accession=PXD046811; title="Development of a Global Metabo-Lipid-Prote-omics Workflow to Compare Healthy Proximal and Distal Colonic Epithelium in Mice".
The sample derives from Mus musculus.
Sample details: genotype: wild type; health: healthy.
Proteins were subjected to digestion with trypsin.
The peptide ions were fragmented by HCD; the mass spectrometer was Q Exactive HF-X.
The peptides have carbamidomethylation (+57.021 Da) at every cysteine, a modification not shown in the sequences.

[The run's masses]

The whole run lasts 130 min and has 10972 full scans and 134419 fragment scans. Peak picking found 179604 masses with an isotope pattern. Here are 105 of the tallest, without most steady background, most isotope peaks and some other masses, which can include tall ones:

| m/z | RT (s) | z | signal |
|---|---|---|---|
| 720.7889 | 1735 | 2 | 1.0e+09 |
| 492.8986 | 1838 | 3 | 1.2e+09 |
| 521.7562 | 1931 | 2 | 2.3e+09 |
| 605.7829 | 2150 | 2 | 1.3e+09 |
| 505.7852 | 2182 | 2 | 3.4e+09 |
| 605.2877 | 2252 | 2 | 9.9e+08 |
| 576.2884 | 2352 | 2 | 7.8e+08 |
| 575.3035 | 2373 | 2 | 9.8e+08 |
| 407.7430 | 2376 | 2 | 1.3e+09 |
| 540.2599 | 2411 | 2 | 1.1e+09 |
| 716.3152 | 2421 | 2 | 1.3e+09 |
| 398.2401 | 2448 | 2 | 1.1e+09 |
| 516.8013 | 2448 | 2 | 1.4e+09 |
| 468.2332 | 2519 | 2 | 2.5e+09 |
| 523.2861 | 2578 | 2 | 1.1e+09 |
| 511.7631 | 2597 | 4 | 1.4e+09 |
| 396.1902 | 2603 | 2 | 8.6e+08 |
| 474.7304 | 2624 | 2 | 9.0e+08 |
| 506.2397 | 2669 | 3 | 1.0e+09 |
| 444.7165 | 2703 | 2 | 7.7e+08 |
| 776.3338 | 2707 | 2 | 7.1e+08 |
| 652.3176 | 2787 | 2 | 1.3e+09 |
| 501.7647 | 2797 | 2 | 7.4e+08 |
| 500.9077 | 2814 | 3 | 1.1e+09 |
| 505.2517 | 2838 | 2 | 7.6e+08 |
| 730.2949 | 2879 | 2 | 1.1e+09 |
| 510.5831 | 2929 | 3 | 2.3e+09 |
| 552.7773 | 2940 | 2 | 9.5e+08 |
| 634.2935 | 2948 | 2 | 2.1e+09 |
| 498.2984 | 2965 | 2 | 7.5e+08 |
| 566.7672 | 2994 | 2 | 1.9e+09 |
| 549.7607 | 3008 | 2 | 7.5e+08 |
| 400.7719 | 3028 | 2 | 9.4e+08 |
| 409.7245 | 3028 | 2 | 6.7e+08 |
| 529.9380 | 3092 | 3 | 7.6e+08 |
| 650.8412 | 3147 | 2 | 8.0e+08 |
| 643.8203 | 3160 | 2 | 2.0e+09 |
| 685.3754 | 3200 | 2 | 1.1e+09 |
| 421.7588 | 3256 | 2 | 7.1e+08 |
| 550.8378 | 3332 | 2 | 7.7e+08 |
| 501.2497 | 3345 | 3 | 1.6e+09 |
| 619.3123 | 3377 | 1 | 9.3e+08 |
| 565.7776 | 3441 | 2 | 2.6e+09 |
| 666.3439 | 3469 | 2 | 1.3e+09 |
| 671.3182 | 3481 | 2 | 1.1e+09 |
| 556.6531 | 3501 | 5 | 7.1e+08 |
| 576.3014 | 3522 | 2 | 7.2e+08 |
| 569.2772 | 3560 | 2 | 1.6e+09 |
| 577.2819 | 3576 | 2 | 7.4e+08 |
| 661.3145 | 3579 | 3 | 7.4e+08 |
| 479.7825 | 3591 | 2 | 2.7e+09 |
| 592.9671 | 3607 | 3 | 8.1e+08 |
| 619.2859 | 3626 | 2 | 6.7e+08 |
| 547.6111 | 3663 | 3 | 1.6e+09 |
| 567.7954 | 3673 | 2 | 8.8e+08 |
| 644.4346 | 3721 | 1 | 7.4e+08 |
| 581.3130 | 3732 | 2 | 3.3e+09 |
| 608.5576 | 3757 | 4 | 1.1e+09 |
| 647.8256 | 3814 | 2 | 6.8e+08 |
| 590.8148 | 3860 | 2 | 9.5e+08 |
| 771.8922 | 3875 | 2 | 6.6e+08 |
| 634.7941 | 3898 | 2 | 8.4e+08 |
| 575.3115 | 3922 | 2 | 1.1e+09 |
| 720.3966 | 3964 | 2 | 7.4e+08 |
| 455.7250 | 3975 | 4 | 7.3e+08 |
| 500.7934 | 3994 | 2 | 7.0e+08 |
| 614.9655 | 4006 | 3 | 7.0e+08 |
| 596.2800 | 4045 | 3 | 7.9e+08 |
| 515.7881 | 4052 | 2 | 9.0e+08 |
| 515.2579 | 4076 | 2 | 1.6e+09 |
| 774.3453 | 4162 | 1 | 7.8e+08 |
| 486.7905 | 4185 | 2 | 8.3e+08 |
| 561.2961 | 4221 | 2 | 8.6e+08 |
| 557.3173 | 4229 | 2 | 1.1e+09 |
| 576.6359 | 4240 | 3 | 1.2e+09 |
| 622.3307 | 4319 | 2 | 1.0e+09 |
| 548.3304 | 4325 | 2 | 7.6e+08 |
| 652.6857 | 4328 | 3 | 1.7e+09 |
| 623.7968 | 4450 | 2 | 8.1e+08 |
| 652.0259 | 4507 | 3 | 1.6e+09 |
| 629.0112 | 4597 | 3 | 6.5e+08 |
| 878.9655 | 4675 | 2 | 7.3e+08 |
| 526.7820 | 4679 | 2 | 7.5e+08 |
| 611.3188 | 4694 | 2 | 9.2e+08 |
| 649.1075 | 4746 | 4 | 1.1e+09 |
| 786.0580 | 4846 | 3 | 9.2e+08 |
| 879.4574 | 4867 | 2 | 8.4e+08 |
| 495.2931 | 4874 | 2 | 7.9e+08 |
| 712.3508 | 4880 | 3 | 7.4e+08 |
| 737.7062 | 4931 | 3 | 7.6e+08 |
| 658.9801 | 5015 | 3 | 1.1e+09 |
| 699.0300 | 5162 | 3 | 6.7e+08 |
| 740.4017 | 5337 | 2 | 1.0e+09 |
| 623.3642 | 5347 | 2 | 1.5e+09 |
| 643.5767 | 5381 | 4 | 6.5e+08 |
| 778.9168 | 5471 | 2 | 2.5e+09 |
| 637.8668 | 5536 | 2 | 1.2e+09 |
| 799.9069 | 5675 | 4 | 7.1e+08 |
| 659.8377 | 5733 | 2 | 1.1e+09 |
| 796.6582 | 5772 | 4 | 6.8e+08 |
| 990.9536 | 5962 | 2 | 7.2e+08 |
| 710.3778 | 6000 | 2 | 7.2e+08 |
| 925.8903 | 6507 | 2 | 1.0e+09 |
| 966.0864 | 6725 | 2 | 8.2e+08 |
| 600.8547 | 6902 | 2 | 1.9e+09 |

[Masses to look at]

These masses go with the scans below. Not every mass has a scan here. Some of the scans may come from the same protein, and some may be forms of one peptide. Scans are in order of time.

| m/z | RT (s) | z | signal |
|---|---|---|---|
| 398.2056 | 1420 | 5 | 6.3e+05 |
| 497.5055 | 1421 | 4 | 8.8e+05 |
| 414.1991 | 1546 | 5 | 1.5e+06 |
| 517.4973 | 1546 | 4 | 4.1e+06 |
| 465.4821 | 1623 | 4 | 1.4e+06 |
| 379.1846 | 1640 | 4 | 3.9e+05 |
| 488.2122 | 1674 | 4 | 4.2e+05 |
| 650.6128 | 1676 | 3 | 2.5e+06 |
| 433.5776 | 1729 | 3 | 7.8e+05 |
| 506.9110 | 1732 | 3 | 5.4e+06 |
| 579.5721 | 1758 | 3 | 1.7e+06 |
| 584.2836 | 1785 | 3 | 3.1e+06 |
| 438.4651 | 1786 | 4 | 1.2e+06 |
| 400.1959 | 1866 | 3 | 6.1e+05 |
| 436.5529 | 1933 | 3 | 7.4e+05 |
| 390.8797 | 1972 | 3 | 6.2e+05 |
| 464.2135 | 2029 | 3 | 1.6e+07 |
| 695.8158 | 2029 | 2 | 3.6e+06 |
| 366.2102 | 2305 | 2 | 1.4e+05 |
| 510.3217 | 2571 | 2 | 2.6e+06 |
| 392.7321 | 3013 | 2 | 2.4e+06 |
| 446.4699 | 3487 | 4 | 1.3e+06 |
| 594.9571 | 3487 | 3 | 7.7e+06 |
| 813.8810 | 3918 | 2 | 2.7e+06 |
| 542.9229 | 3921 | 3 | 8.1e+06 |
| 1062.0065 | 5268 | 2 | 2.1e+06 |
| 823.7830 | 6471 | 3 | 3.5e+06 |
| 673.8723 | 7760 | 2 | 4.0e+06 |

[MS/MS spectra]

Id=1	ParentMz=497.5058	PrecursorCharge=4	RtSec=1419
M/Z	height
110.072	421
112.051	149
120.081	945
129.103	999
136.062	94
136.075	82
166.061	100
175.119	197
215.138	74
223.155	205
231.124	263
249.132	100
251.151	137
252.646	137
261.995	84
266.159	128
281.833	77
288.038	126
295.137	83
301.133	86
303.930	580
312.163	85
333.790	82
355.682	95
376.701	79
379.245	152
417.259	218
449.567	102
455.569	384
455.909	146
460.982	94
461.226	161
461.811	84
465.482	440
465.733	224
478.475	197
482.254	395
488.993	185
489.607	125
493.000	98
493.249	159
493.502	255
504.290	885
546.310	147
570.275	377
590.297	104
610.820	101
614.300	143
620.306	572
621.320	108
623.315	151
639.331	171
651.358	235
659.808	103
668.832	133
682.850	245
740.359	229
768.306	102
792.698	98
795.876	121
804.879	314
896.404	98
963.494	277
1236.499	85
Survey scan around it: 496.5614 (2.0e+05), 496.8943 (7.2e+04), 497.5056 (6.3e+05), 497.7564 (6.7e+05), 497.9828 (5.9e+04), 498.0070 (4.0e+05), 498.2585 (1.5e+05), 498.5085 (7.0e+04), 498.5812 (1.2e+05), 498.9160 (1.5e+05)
Assignment: KHIEDSGEKPNTFSNKR
Certainty: confident, 99%
From: Secretogranin-1 (Chgb, P16014)
Matched peaks: 175.119 -> y1+, 417.259 -> y3+, 504.290 -> y4+, 252.646 -> y4++, 651.358 -> y5+, 376.701 -> y6++, 963.494 -> y8+, 482.254 -> y8++, 546.310 -> y9++, 610.820 -> y10++, 639.331 -> y11++, 682.850 -> y12++, 455.569 -> y12+++, 740.359 -> y13++, 804.879 -> y14++, 620.306 -> y16+++, 465.482 -> y16++++, 266.159 -> b2+, 379.245 -> b3+, 623.315 -> b5+, 312.163 -> b5++, 355.682 -> b6++, 896.404 -> b8+, 668.832 -> b12++, 795.876 -> y14-H2O++, 249.132 -> b2-NH3+, 493.000 -> precursor-H2O++++, 493.249 -> precursor-NH3++++, 223.155 -> internal-HI-CO, 251.151 -> internal-HI, 110.072 -> Imm-H, 120.081 -> Imm-F, 465.733 -> y16++++ 13C, 493.502 -> precursor-NH3++++ 13C

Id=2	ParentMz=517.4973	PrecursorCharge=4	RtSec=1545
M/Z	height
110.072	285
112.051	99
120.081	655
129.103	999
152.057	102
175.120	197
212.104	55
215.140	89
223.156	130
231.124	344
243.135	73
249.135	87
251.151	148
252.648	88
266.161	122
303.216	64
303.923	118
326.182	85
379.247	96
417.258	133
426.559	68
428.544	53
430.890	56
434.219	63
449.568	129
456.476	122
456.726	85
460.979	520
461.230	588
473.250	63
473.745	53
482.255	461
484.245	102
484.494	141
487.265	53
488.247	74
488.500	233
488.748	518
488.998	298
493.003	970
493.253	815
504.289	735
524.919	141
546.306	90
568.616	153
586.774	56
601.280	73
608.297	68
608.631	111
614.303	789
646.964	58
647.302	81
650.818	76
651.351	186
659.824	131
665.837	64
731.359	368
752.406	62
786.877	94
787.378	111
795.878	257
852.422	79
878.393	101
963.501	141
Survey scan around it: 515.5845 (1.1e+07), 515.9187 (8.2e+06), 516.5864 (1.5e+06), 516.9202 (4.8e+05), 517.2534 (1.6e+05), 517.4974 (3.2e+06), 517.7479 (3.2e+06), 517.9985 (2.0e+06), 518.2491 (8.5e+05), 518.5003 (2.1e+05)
Relative to scan 1, this peptide measures about 79.97 Da heavier. The peaks in common include scan 1's y1+, y3+, y4+, y4++, y5+, y8+, y8++ and y9++. Moved by the same mass, divided by the ion's charge: that scan's y16+++ to 646.964.
Assignment: KHIEDS(ph)GEKPNTFSNKR
Certainty: fairly confident, 95%
From: Secretogranin-1 (Chgb, P16014)
Matched peaks: 175.120 -> y1+, 303.216 -> y2+, 417.258 -> y3+, 504.289 -> y4+, 252.648 -> y4++, 651.351 -> y5+, 326.182 -> y5++, 752.406 -> y6+, 963.501 -> y8+, 482.255 -> y8++, 546.306 -> y9++, 426.559 -> y11+++, 601.280 -> y15+++, 646.964 -> y16+++, 266.161 -> b2+, 379.247 -> b3+, 487.265 -> y4-NH3+, 473.250 -> y8-H2O++, 473.745 -> y8-NH3++, 731.359 -> y13-H3PO4++, 795.878 -> y14-H3PO4++, 852.422 -> y15-H3PO4++, 249.135 -> b2-NH3+, 878.393 -> b8-H3PO4+, 659.824 -> b12-H3PO4++, 493.003 -> precursor-H3PO4++++, 212.104 -> internal-PN, 215.140 -> internal-IE-CO, 223.156 -> internal-HI-CO, 243.135 -> internal-IE, 251.151 -> internal-HI, 110.072 -> Imm-H, 120.081 -> Imm-F, 493.253 -> precursor-H3PO4++++ 13C, 647.302 -> y16+++ 13C

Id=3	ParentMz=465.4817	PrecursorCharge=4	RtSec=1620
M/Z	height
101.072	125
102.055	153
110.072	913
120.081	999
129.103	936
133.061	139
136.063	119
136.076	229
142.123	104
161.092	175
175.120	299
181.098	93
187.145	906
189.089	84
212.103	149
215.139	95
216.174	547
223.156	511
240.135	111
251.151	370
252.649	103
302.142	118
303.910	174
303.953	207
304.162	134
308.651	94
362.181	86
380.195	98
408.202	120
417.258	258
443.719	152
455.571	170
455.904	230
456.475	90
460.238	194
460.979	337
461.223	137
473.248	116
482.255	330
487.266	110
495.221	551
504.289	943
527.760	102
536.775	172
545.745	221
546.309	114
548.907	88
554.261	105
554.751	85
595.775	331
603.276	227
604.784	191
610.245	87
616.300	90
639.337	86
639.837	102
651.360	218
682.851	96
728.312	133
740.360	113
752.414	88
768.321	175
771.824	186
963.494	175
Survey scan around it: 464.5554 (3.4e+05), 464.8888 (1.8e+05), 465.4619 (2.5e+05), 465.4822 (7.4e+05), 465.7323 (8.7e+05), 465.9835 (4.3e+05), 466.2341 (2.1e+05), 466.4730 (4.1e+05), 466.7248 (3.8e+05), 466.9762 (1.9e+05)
Against scan 1, this peptide measures about 128.10 Da lighter. The peaks in common include scan 1's y5+, y8+, y8++, y9++, y11++, y12++, y12+++ and y13++. Shifted by that mass, divided by the ion's charge: scan 1's b3+ to 251.151 (b2+ here), b5+ to 495.221 (b4+ here), b8+ to 768.321 (b7+ here), b12++ to 604.784 (b11++ here).
Assignment: HIEDSGEKPNTFSNKR
Certainty: confident, 99%
From: Secretogranin-1 (Chgb, P16014)
Matched peaks: 175.120 -> y1+, 417.258 -> y3+, 504.289 -> y4+, 252.649 -> y4++, 651.360 -> y5+, 752.414 -> y6+, 963.494 -> y8+, 482.255 -> y8++, 546.309 -> y9++, 639.337 -> y11++, 682.851 -> y12++, 455.571 -> y12+++, 740.360 -> y13++, 251.151 -> b2+, 380.195 -> b3+, 495.221 -> b4+, 768.321 -> b7+, 554.261 -> b10++, 604.784 -> b11++, 487.266 -> y4-NH3+, 473.248 -> y8-H2O++, 362.181 -> b3-H2O+, 545.745 -> b10-NH3++, 595.775 -> b11-H2O++, 223.156 -> a2+, 460.979 -> precursor-H2O++++, 461.223 -> precursor-NH3++++, 212.103 -> internal-PN, 102.055 -> Imm-E, 110.072 -> Imm-H, 120.081 -> Imm-F, 455.904 -> y12+++ 13C, 639.837 -> y11++ 13C

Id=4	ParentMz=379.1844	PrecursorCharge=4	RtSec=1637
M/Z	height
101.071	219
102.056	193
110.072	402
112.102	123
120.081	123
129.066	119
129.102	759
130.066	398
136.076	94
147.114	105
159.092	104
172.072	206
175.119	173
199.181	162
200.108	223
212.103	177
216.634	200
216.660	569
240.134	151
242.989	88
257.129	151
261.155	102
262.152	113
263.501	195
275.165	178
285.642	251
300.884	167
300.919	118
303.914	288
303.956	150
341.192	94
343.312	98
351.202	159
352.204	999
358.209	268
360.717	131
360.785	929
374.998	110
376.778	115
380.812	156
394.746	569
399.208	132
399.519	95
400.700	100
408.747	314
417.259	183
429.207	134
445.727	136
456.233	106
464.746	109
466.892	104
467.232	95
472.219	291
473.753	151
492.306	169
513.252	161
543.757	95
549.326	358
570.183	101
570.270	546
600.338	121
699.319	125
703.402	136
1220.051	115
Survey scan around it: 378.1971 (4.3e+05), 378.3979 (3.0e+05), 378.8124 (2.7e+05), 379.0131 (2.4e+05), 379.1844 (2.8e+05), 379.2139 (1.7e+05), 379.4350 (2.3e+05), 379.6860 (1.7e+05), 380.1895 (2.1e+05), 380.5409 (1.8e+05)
Assignment: VGNEKWTEGGGHSR
Certainty: confident, 99%
From: Secretogranin-1 (Chgb, P16014)
Matched peaks: 175.119 -> y1+, 262.152 -> y2+, 399.208 -> y3+, 200.108 -> y3++, 456.233 -> y4+, 513.252 -> y5+, 257.129 -> y5++, 570.270 -> y6+, 285.642 -> y6++, 699.319 -> y7+, 472.219 -> y13+++, 129.102 -> a2+, 172.072 -> internal-GGG, 429.207 -> internal-GNEK, 102.056 -> Imm-E, 110.072 -> Imm-H, 159.092 -> Imm-W

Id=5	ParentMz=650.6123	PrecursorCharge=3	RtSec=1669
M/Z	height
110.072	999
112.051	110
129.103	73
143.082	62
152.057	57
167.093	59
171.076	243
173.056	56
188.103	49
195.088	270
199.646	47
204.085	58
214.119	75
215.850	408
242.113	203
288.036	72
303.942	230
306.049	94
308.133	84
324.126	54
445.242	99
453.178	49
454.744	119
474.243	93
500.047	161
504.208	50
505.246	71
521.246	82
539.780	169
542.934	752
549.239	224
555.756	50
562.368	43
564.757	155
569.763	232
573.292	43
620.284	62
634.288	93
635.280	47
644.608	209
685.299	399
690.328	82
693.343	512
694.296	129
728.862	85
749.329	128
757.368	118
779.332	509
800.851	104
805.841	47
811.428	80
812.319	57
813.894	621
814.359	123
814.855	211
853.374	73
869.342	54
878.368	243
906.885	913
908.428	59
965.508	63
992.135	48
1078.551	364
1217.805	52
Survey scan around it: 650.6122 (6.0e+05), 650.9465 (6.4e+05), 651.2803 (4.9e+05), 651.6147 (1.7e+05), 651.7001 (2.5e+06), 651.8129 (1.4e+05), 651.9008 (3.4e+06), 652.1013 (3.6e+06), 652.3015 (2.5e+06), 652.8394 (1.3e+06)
Assignment: HGEETEEERSYEGANGR
Certainty: confident, 99%
From: Secretogranin-1 (Chgb, P16014)
Matched peaks: 474.243 -> y5+, 853.374 -> y8+, 505.246 -> y9++, 569.763 -> y10++, 634.288 -> y11++, 749.329 -> y13++, 878.368 -> y15++, 906.885 -> y16++, 195.088 -> b2+, 324.126 -> b3+, 453.178 -> b4+, 812.319 -> b7+, 549.239 -> b9++, 167.093 -> a2+, 644.608 -> precursor-H2O+++, 110.072 -> Imm-H

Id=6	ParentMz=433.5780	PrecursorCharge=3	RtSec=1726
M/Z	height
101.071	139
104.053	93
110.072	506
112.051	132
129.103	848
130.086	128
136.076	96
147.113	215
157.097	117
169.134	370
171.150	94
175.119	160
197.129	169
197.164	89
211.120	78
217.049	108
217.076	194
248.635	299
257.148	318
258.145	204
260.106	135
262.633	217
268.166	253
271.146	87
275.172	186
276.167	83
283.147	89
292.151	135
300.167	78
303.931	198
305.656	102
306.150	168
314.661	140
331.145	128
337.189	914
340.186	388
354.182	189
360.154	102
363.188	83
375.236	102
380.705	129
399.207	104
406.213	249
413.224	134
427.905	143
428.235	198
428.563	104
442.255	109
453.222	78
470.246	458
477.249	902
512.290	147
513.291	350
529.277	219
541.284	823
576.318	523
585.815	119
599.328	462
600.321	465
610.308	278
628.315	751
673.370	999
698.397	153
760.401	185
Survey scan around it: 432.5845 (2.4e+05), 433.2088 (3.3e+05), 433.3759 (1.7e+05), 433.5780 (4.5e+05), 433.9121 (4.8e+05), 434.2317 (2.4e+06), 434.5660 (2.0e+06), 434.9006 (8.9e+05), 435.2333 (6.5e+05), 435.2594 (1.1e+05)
Assignment: KLSSNAVSHVTR
Certainty: confident, 99%
From: ATP-dependent RNA helicase DDX50 (Ddx50, Q99MJ9)
Matched peaks: 175.119 -> y1+, 276.167 -> y2+, 375.236 -> y3+, 512.290 -> y4+, 599.328 -> y5+, 300.167 -> y5++, 698.397 -> y6+, 529.277 -> y10++, 585.815 -> y11++, 477.249 -> y9-NH3++, 427.905 -> precursor-NH3+++, 110.072 -> Imm-H
Probable second peptide in the scan: ARGQGASPVAMQK, 3+, precursor 434.23. Ions: 147.113 -> y1+, 275.172 -> y2+, 406.213 -> y3+, 413.224 -> b4+, 470.246 -> b5+, 541.284 -> b6+, 576.318 -> y5+, 628.315 -> b7+, 673.370 -> y6+, 760.401 -> y7+

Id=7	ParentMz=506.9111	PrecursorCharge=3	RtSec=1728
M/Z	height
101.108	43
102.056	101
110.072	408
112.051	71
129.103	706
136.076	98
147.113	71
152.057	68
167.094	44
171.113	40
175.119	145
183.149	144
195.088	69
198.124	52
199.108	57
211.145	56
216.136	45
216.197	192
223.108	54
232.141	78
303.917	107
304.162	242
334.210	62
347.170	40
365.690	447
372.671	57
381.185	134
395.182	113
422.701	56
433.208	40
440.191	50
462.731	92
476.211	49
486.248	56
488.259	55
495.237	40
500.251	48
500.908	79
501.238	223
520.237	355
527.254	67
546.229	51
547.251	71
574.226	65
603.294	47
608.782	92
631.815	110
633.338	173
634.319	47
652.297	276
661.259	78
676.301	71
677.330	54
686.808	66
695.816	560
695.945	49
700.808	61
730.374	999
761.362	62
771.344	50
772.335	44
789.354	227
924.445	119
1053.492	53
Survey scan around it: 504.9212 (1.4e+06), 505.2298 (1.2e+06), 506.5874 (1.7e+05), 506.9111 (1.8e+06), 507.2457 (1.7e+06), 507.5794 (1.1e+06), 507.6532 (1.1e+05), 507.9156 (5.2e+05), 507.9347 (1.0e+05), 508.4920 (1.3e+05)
Assignment: KSSYEGHPLSEER
Certainty: confident, 99%
From: Secretogranin-1 (Chgb, P16014)
Matched peaks: 175.119 -> y1+, 304.162 -> y2+, 433.208 -> y3+, 520.237 -> y4+, 730.374 -> y6+, 365.690 -> y6++, 924.445 -> y8+, 462.731 -> y8++, 1053.492 -> y9+, 527.254 -> y9++, 608.782 -> y10++, 695.816 -> y12++, 216.136 -> b2+, 652.297 -> b6+, 789.354 -> b7+, 395.182 -> b7++, 500.251 -> b9++, 686.808 -> y12-H2O++, 198.124 -> b2-H2O+, 199.108 -> b2-NH3+, 771.344 -> b7-H2O+, 772.335 -> b7-NH3+, 101.108 -> a1+, 761.362 -> a7+, 500.908 -> precursor-H2O+++, 501.238 -> precursor-NH3+++, 167.094 -> internal-GH-CO, 183.149 -> internal-PL-CO, 195.088 -> internal-GH, 211.145 -> internal-PL, 102.056 -> Imm-E, 110.072 -> Imm-H, 136.076 -> Imm-Y

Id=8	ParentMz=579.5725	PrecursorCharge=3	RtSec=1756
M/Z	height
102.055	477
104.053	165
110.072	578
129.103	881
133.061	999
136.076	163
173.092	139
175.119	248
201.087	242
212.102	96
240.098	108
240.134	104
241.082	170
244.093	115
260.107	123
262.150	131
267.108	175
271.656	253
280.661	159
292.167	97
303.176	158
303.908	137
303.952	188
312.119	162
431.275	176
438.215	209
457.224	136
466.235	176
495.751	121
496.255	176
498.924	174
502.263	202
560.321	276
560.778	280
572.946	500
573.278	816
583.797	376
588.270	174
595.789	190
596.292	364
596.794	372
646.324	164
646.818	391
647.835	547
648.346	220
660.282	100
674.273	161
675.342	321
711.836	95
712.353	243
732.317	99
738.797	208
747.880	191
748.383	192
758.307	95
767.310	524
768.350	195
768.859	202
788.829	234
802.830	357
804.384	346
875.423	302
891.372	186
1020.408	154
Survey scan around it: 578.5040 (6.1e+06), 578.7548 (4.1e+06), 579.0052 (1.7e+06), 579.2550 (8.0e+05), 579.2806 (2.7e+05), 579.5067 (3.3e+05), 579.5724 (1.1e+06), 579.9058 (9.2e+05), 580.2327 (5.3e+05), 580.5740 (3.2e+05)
Assignment: HGEETEEERSYEGAN
Certainty: leaning, 65%
From: Secretogranin-1 (Chgb, P16014), if the peptide is right
Matched peaks: 133.061 -> y1+, 674.273 -> b11++, 738.797 -> b12++, 767.310 -> b13++, 802.830 -> b14++, 244.093 -> y3-NH3+, 758.307 -> b13-H2O++, 102.055 -> Imm-E, 110.072 -> Imm-H, 136.076 -> Imm-Y

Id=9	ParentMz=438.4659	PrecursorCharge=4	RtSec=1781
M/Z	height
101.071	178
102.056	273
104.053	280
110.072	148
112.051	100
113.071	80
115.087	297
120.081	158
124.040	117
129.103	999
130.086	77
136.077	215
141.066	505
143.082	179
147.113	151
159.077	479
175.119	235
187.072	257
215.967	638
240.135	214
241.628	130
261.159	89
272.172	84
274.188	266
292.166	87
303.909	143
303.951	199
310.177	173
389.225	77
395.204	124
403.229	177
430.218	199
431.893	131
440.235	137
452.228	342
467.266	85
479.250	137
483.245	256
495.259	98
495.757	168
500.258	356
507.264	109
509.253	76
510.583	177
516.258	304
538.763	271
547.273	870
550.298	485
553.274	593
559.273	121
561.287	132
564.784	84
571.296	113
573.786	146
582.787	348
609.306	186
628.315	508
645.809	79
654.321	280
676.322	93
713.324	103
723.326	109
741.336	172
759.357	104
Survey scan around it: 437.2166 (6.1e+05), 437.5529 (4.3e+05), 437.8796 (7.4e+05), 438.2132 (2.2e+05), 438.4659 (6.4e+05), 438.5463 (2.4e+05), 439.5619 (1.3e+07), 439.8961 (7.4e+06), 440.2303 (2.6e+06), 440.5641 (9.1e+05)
Assignment: GEEKGENQNSKFEVR
Certainty: confident, 99%
From: Secretogranin-1 (Chgb, P16014)
Matched peaks: 175.119 -> y1+, 274.188 -> y2+, 403.229 -> y3+, 550.298 -> y4+, 440.235 -> y7++, 561.287 -> y9++, 654.321 -> y11++, 479.250 -> y12+++, 187.072 -> b2+, 495.259 -> y8-H2O++, 495.757 -> y8-NH3++, 645.809 -> y11-NH3++, 159.077 -> a2+, 101.071 -> Imm-Q, 102.056 -> Imm-E, 120.081 -> Imm-F

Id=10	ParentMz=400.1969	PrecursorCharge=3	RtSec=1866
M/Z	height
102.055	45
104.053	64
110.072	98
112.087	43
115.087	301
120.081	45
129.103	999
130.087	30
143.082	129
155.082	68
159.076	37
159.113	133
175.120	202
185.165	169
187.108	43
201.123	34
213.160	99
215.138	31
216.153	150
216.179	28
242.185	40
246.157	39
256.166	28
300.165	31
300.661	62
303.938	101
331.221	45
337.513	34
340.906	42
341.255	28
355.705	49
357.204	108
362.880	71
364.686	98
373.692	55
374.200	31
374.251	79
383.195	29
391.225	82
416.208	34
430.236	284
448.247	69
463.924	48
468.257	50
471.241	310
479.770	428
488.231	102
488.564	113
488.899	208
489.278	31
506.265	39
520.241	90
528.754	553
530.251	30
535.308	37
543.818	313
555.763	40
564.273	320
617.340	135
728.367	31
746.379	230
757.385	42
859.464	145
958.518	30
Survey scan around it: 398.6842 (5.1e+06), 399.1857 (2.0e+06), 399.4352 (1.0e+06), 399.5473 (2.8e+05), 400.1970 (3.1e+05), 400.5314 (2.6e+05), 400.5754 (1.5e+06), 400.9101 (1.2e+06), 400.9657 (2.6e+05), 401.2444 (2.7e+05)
Assignment: AADCAHELRR
Certainty: confident, 99%
From: Dehydrogenase/reductase SDR family member 1 (Dhrs1, Q99L04)
Matched peaks: 175.120 -> y1+, 331.221 -> y2+, 355.705 -> y5++, 391.225 -> y6++, 471.241 -> y7++, 528.754 -> y8++, 564.273 -> y9++, 143.082 -> b2+, 520.241 -> y8-NH3++, 555.763 -> y9-NH3++, 115.087 -> a2+, 102.055 -> Imm-E, 110.072 -> Imm-H, 112.087 -> Imm-R-NH3

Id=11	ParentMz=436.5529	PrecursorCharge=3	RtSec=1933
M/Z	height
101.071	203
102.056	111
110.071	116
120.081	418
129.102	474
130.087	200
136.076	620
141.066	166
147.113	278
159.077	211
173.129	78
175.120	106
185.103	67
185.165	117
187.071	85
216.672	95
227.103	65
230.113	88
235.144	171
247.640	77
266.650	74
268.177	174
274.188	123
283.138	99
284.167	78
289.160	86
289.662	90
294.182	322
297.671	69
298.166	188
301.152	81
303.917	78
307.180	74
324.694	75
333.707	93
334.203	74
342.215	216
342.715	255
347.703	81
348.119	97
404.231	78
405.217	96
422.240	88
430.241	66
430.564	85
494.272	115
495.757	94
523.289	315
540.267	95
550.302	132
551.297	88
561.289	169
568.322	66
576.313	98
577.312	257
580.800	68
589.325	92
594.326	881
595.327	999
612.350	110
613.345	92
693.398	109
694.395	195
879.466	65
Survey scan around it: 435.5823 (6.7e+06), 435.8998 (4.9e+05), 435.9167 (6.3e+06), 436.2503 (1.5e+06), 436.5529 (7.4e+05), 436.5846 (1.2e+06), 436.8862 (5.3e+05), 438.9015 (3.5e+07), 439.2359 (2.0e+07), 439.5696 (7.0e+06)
Against scan 9, the neutral mass is about 443.20 Da lighter. The peaks in common include scan 9's b2+, y1+, y2+, y4+ and y9++.
Assignment: GENQNSKFEVR
Certainty: fairly confident, 90%
From: Secretogranin-1 (Chgb, P16014)
Matched peaks: 175.120 -> y1+, 274.188 -> y2+, 550.302 -> y4+, 879.466 -> y7+, 561.289 -> y9++, 187.071 -> b2+, 266.650 -> y4-H2O++, 495.757 -> y8-NH3++, 159.077 -> a2+, 101.071 -> Imm-Q, 102.056 -> Imm-E, 120.081 -> Imm-F
Probable second peptide in the scan: KRPETVATQFK, 3+, precursor 435.58. Ions: 147.113 -> y1+, 294.182 -> y2+, 422.240 -> y3+, 523.289 -> y4+, 594.326 -> y5+, 612.350 -> b5+, 693.398 -> y6+

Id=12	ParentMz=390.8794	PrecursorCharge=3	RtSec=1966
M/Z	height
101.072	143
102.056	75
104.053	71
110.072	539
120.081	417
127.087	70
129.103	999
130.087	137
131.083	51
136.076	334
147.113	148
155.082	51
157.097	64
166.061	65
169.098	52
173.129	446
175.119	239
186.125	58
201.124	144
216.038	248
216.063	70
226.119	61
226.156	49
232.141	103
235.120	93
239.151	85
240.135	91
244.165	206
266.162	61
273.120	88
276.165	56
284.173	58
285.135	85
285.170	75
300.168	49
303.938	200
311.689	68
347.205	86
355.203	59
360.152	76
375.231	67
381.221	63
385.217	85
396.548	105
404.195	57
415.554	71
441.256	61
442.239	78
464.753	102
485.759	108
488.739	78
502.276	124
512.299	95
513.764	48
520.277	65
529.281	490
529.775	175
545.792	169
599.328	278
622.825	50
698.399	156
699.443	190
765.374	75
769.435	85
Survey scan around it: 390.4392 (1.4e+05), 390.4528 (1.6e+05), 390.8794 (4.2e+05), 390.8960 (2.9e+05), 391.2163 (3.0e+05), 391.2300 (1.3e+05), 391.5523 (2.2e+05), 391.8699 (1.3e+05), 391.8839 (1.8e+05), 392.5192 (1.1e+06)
Compared with scan 6, the neutral mass is about 128.10 Da lighter. Shared peaks include that scan's y1+, y2+, y3+, y4+, y5+, y5++, y6+ and y10++.
Assignment: LSSNAVSHVTR
Certainty: confident, 99%
From: ATP-dependent RNA helicase DDX50 (Ddx50, Q99MJ9)
Matched peaks: 175.119 -> y1+, 276.165 -> y2+, 375.231 -> y3+, 512.299 -> y4+, 599.328 -> y5+, 300.168 -> y5++, 698.399 -> y6+, 769.435 -> y7+, 385.217 -> y7++, 442.239 -> y8++, 485.759 -> y9++, 529.281 -> y10++, 201.124 -> b2+, 520.277 -> y10-H2O++, 173.129 -> a2+, 273.120 -> internal-SNA, 360.152 -> internal-SSNA, 110.072 -> Imm-H

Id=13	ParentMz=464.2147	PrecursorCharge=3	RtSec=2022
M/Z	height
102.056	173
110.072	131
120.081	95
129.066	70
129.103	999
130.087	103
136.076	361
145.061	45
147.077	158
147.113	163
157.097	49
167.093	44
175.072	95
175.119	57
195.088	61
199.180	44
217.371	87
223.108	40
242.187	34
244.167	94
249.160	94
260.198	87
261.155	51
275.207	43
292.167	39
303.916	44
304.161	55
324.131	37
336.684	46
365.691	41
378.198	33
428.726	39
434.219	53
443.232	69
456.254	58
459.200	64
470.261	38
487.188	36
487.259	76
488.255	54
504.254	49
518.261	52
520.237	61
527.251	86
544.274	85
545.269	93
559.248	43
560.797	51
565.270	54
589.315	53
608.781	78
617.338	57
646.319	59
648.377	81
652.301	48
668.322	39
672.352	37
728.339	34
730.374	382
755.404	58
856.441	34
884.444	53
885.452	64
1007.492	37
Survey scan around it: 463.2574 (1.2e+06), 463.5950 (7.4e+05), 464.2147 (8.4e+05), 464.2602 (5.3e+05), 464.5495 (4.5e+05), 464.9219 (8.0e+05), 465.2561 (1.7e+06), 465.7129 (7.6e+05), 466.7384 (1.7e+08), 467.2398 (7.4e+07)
Compared with scan 7, the neutral mass is about 128.09 Da lighter. Shared peaks include that scan's y1+, y2+, y4+, y6+, y6++, y9++ and y10++.
Assignment: SSYEGHPLSEER
Certainty: confident, 99%
From: Secretogranin-1 (Chgb, P16014)
Matched peaks: 175.119 -> y1+, 304.161 -> y2+, 520.237 -> y4+, 730.374 -> y6+, 365.691 -> y6++, 434.219 -> y7++, 527.251 -> y9++, 608.781 -> y10++, 652.301 -> y11++, 175.072 -> b2+, 147.077 -> a2+, 324.131 -> internal-EGH, 102.056 -> Imm-E, 110.072 -> Imm-H, 136.076 -> Imm-Y

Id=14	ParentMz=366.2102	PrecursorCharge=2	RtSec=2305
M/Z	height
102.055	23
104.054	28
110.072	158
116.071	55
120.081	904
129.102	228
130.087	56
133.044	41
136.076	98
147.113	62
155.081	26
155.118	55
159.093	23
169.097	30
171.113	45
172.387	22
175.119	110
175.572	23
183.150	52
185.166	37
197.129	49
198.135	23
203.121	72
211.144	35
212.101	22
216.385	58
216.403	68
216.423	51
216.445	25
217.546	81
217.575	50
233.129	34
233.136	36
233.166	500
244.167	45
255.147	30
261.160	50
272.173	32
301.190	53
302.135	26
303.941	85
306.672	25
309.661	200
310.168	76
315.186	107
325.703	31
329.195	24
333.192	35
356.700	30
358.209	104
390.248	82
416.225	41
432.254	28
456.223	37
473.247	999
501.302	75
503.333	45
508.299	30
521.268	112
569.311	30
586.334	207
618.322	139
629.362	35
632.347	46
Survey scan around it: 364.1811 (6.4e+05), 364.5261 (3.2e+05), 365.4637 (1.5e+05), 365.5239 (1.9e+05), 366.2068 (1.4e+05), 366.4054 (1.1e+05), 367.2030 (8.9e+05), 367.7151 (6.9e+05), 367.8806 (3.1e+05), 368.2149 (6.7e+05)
Assignment: LPYGPGK
Certainty: confident, 98%
From: Secretogranin-2 (Scg2, Q03517)
Matched peaks: 147.113 -> y1+, 301.190 -> y3+, 358.209 -> y4+, 521.268 -> y5+, 618.322 -> y6+, 309.661 -> y6++, 211.144 -> b2+, 129.102 -> y1-H2O+, 130.087 -> y1-NH3+, 183.150 -> a2+, 136.076 -> Imm-Y
Probable second peptide in the scan: FLGSGPR, 2+, precursor 367.20. Ions: 175.119 -> y1+, 261.160 -> b2+, 272.173 -> y2+, 329.195 -> y3+, 416.225 -> y4+, 473.247 -> y5+, 586.334 -> y6+

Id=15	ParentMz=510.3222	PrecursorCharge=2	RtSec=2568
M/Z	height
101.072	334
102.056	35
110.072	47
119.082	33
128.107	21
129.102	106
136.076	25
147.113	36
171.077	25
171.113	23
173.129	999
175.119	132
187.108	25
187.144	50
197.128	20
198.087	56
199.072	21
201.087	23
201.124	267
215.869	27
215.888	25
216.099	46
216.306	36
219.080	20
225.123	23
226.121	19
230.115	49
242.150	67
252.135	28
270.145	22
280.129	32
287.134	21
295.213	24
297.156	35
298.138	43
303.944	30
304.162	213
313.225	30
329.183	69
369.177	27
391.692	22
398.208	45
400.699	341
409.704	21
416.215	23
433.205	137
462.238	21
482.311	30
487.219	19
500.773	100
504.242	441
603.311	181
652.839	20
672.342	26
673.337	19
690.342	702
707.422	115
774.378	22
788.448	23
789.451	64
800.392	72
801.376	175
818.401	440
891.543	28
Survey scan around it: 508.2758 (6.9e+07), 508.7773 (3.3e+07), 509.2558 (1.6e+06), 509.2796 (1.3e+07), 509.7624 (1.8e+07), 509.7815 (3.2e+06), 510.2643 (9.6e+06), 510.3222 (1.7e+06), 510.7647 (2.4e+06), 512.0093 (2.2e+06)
Assignment: KALPQPLPR
Certainty: fairly confident, 90%
From: 2-aminoethanethiol dioxygenase (Ado, Q6PDY2)
Matched peaks: 175.119 -> y1+, 482.311 -> y4+, 707.422 -> y6+, 891.543 -> y8+, 313.225 -> b3+, 295.213 -> b3-H2O+, 197.128 -> b4-NH3++, 101.072 -> Imm-Q
Probable second peptide in the scan: SLQSVAEER, 2+, precursor 509.76. Ions: 201.124 -> b2+, 304.162 -> y2+, 329.183 -> b3+, 416.215 -> b4+, 433.205 -> y3+, 504.242 -> y4+, 603.311 -> y5+, 690.342 -> y6+, 818.401 -> y7+

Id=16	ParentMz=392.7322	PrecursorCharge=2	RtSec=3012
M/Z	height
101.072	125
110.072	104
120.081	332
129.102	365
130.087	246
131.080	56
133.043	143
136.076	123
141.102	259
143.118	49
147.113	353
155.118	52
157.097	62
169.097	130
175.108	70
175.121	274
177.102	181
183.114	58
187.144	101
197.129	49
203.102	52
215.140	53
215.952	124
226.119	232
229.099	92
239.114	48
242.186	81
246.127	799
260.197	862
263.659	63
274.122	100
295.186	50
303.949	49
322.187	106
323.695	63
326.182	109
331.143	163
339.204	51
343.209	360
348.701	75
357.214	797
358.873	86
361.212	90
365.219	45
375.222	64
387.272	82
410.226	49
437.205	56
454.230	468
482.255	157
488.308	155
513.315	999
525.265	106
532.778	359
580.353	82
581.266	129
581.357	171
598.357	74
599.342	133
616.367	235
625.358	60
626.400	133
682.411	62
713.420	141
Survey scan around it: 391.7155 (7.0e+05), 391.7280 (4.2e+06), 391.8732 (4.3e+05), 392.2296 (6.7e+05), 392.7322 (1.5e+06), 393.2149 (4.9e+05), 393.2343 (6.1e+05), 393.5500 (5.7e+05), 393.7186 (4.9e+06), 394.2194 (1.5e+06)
Assignment: APQLDLK
Certainty: confident, 99%
From: Secretogranin-1 (Chgb, P16014)
Matched peaks: 147.113 -> y1+, 260.197 -> y2+, 375.222 -> y3+, 488.308 -> y4+, 616.367 -> y5+, 713.420 -> y6+, 357.214 -> y6++, 169.097 -> b2+, 525.265 -> b5+, 129.102 -> y1-H2O+, 130.087 -> y1-NH3+, 242.186 -> y2-H2O+, 598.357 -> y5-H2O+, 599.342 -> y5-NH3+, 348.701 -> y6-NH3++, 141.102 -> a2+, 339.204 -> internal-PQL, 454.230 -> internal-PQLD, 101.072 -> Imm-Q
Probable second peptide in the scan: CLGIPAR, 2+, precursor 393.72. Ions: 274.122 -> b2+, 331.143 -> b3+, 343.209 -> y3+, 513.315 -> y5+, 626.400 -> y6+

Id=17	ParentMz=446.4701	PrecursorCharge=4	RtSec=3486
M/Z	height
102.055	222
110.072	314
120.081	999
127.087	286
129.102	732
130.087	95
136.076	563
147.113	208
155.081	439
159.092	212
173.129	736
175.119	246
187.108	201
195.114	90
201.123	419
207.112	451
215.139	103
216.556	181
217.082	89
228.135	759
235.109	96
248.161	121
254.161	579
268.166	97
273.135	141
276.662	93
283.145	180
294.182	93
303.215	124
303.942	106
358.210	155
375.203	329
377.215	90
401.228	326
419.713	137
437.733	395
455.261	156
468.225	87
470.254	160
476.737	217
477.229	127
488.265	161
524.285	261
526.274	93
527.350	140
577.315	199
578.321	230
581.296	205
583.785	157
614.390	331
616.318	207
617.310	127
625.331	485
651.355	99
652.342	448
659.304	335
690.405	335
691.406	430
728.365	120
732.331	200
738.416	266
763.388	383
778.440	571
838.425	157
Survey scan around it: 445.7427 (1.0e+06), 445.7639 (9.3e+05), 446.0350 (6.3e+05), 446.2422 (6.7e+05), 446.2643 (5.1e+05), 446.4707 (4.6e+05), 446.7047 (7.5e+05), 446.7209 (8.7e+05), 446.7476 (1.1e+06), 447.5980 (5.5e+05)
Assignment: RPFSEDVNWGYEKR
Certainty: confident, 99%
From: Secretogranin-1 (Chgb, P16014)
Matched peaks: 175.119 -> y1+, 303.215 -> y2+, 652.342 -> y5+, 838.425 -> y6+, 419.713 -> y6++, 476.737 -> y7++, 526.274 -> y8++, 583.785 -> y9++, 254.161 -> b2+, 401.228 -> b3+, 488.265 -> b4+, 617.310 -> b5+, 732.331 -> b6+, 577.315 -> y4-H2O+, 468.225 -> y7-NH3++, 470.254 -> b4-H2O+, 102.055 -> Imm-E, 120.081 -> Imm-F, 136.076 -> Imm-Y, 159.092 -> Imm-W
Probable second peptide in the scan: GPLTFTTR, 2+, precursor 446.75. Ions: 155.081 -> b2+, 268.166 -> b3+, 377.215 -> y3+, 524.285 -> y4+, 625.331 -> y5+, 738.416 -> y6+

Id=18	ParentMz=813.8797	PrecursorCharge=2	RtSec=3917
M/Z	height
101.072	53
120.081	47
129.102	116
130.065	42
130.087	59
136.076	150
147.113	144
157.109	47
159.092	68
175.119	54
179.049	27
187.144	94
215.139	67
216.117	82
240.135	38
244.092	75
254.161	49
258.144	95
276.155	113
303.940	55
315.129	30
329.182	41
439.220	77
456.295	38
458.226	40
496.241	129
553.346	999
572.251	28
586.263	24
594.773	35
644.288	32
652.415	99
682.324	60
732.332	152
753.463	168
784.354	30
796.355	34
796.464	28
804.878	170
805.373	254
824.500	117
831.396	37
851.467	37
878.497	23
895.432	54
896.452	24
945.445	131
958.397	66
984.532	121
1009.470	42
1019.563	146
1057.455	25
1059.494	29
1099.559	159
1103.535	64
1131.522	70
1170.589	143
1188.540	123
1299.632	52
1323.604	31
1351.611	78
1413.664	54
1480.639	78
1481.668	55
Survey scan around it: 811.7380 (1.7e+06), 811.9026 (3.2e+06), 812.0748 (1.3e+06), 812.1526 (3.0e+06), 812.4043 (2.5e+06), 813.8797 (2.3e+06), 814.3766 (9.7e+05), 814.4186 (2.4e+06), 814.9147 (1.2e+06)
Against scan 17, the neutral mass is about 156.11 Da lighter. Recurring here: that scan's b2+ and b6+. Moved by the same mass: that scan's y2+ to 147.113 (y1+ here), y5+ to 496.241 (y4+ here), y6+ to 682.324 (y5+ here).
Assignment: RPFSEDVNWGYEK
Certainty: confident, 99%
From: Secretogranin-1 (Chgb, P16014)
Matched peaks: 147.113 -> y1+, 276.155 -> y2+, 439.220 -> y3+, 496.241 -> y4+, 682.324 -> y5+, 796.355 -> y6+, 895.432 -> y7+, 254.161 -> b2+, 732.332 -> b6+, 831.396 -> b7+, 945.445 -> b8+, 1131.522 -> b9+, 1188.540 -> b10+, 594.773 -> b10++, 1351.611 -> b11+, 1480.639 -> b12+, 129.102 -> y1-H2O+, 130.087 -> y1-NH3+, 258.144 -> y2-H2O+, 586.263 -> b10-NH3++, 1103.535 -> a9+, 804.878 -> precursor-H2O++, 805.373 -> precursor-NH3++, 120.081 -> Imm-F, 136.076 -> Imm-Y, 159.092 -> Imm-W

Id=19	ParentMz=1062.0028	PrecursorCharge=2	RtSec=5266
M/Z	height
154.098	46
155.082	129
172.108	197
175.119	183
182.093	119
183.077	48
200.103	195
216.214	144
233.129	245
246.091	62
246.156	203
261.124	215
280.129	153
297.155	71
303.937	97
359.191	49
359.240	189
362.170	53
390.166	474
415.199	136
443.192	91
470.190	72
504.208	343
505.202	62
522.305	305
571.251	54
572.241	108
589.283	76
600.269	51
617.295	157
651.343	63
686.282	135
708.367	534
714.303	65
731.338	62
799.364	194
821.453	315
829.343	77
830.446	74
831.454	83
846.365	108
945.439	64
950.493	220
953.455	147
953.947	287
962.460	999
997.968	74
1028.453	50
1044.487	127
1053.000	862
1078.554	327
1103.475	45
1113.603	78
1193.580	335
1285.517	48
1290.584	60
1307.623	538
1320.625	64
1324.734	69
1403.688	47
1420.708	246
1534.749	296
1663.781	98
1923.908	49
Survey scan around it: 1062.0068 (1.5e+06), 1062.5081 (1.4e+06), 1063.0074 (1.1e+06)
Assignment: QAPYENLNDQELGEYLAR
Certainty: confident, 99%
From: Secretogranin-2 (Scg2, Q03517)
Matched peaks: 175.119 -> y1+, 246.156 -> y2+, 359.240 -> y3+, 522.305 -> y4+, 651.343 -> y5+, 708.367 -> y6+, 821.453 -> y7+, 950.493 -> y8+, 1078.554 -> y9+, 1193.580 -> y10+, 1307.623 -> y11+, 1420.708 -> y12+, 1534.749 -> y13+, 1663.781 -> y14+, 1923.908 -> y16+, 962.460 -> y16++, 997.968 -> y17++, 200.103 -> b2+, 297.155 -> b3+, 1403.688 -> y12-NH3+, 953.455 -> y16-H2O++, 953.947 -> y16-NH3++, 182.093 -> b2-H2O+, 183.077 -> b2-NH3+, 280.129 -> b3-NH3+, 443.192 -> b4-NH3+, 571.251 -> b5-H2O+, 572.241 -> b5-NH3+, 686.282 -> b6-NH3+, 799.364 -> b7-NH3+, 172.108 -> a2+, 1053.000 -> precursor-H2O++, 233.129 -> internal-PY-CO, 261.124 -> internal-PY, 390.166 -> internal-PYE, 504.208 -> internal-PYEN, 617.295 -> internal-PYENL, 731.338 -> internal-PYENLN

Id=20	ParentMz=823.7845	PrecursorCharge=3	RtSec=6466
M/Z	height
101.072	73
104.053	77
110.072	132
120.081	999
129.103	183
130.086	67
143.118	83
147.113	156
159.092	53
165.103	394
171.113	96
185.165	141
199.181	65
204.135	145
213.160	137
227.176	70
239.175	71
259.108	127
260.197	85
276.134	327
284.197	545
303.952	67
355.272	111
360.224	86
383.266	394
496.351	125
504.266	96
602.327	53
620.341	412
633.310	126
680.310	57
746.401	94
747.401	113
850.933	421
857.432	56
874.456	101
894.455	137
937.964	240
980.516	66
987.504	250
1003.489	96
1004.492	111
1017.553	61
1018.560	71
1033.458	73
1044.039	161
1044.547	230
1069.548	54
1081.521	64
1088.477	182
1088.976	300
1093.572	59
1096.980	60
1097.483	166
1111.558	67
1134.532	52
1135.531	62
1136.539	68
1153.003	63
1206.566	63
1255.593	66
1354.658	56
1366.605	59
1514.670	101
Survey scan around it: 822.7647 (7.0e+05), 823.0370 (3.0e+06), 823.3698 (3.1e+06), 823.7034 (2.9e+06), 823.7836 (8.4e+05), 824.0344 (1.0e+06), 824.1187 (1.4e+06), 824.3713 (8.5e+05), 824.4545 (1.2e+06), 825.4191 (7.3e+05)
Assignment: GLIVIVSSPGGLQHMFNVPYGVGK
Certainty: confident, 99%
From: Dehydrogenase/reductase SDR family member 1 (Dhrs1, Q99L04)
Matched peaks: 147.113 -> y1+, 204.135 -> y2+, 360.224 -> y4+, 620.341 -> y6+, 980.516 -> y9+, 1111.558 -> y10+, 850.933 -> y16++, 894.455 -> y17++, 937.964 -> y18++, 987.504 -> y19++, 1044.039 -> y20++, 1093.572 -> y21++, 171.113 -> b2+, 284.197 -> b3+, 383.266 -> b4+, 496.351 -> b5+, 129.103 -> y1-H2O+, 130.086 -> y1-NH3+, 143.118 -> a2+, 355.272 -> a4+, 185.165 -> internal-IV-CO, 199.181 -> internal-LI-CO, 213.160 -> internal-IV, 227.176 -> internal-LI, 101.072 -> Imm-Q, 104.053 -> Imm-M, 110.072 -> Imm-H, 120.081 -> Imm-F, 1044.547 -> y20++ 13C

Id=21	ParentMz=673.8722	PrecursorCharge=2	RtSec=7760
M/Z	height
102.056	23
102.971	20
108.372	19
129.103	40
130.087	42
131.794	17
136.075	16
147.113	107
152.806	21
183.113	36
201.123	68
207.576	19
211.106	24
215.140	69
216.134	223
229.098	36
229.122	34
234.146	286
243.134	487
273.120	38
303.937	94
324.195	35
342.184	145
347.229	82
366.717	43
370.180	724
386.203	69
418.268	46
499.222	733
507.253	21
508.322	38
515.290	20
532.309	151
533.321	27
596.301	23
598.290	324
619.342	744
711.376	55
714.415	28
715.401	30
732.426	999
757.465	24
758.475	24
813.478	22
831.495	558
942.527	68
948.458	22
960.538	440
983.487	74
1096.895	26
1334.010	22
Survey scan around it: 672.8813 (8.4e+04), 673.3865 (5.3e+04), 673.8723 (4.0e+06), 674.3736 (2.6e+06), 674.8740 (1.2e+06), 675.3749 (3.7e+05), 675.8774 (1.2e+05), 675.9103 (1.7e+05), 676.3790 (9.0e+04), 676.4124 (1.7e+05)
Assignment: CIIEVLSNALSK
Certainty: confident, 99%
From: Secretogranin-1 (Chgb, P16014)
Matched peaks: 147.113 -> y1+, 234.146 -> y2+, 347.229 -> y3+, 418.268 -> y4+, 532.309 -> y5+, 619.342 -> y6+, 732.426 -> y7+, 366.717 -> y7++, 831.495 -> y8+, 960.538 -> y9+, 129.103 -> y1-H2O+, 130.087 -> y1-NH3+, 216.134 -> y2-H2O+, 714.415 -> y7-H2O+, 715.401 -> y7-NH3+, 813.478 -> y8-H2O+, 942.527 -> y9-H2O+, 983.487 -> b9-NH3+, 183.113 -> internal-LS-H2O, 201.123 -> internal-LS, 215.140 -> internal-IE-CO, 243.134 -> internal-IE, 273.120 -> internal-SNA, 386.203 -> internal-LSNA, 102.056 -> Imm-E

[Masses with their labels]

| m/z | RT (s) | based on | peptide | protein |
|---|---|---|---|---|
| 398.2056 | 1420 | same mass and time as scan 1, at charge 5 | KHIEDSGEKPNTFSNKR | Chgb |
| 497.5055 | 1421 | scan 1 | KHIEDSGEKPNTFSNKR | Chgb |
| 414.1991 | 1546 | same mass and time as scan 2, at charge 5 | KHIEDS(ph)GEKPNTFSNKR | Chgb |
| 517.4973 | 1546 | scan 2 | KHIEDS(ph)GEKPNTFSNKR | Chgb |
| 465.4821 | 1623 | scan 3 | HIEDSGEKPNTFSNKR | Chgb |
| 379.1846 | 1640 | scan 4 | VGNEKWTEGGGHSR | Chgb |
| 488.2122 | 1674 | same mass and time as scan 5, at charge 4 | HGEETEEERSYEGANGR | Chgb |
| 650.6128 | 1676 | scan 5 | HGEETEEERSYEGANGR | Chgb |
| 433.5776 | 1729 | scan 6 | KLSSNAVSHVTR | Ddx50 |
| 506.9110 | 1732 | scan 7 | KSSYEGHPLSEER | Chgb |
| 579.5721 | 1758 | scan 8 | HGEETEEERSYEGAN (uncertain) | Chgb, if the peptide is right |
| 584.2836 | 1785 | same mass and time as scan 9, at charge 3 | GEEKGENQNSKFEVR | Chgb |
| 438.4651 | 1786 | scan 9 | GEEKGENQNSKFEVR | Chgb |
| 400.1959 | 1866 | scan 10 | AADCAHELRR | Dhrs1 |
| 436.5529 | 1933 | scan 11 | GENQNSKFEVR | Chgb |
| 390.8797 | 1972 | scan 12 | LSSNAVSHVTR | Ddx50 |
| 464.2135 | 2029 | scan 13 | SSYEGHPLSEER | Chgb |
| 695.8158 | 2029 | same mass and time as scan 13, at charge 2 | SSYEGHPLSEER | Chgb |
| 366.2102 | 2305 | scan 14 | LPYGPGK | Scg2 |
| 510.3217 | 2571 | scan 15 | KALPQPLPR | Ado |
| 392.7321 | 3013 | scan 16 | APQLDLK | Chgb |
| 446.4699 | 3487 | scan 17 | RPFSEDVNWGYEKR | Chgb |
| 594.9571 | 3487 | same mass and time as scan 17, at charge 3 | RPFSEDVNWGYEKR | Chgb |
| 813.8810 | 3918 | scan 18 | RPFSEDVNWGYEK | Chgb |
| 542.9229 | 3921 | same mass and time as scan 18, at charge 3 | RPFSEDVNWGYEK | Chgb |
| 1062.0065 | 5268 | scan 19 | QAPYENLNDQELGEYLAR | Scg2 |
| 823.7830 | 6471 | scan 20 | GLIVIVSSPGGLQHMFNVPYGVGK | Dhrs1 |
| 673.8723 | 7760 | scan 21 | CIIEVLSNALSK | Chgb |

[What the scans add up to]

- Scans 1, 2, 3, 4, 5, 7, 9, 11, 13, 16, 17, 18 and 21: 12 peptides of Secretogranin-1 (Chgb, P16014). These scans cover residues 36-47, 70-84, 117-130, 185-201, 299-311, 399-415, 574-587 and 592-598 of its 677 residues. Scan 8 may belong here too.
- Scans 6 and 12: 2 peptides of ATP-dependent RNA helicase DDX50 (Ddx50, Q99MJ9). These scans cover residues 608-619 of its 734 residues.
- Scans 10 and 20: 2 peptides of Dehydrogenase/reductase SDR family member 1 (Dhrs1, Q99L04). These scans cover residues 144-167 and 174-183 of its 313 residues.
- Scans 14 and 19: 2 peptides of Secretogranin-2 (Scg2, Q03517). These scans cover residues 468-474 and 493-510 of its 617 residues.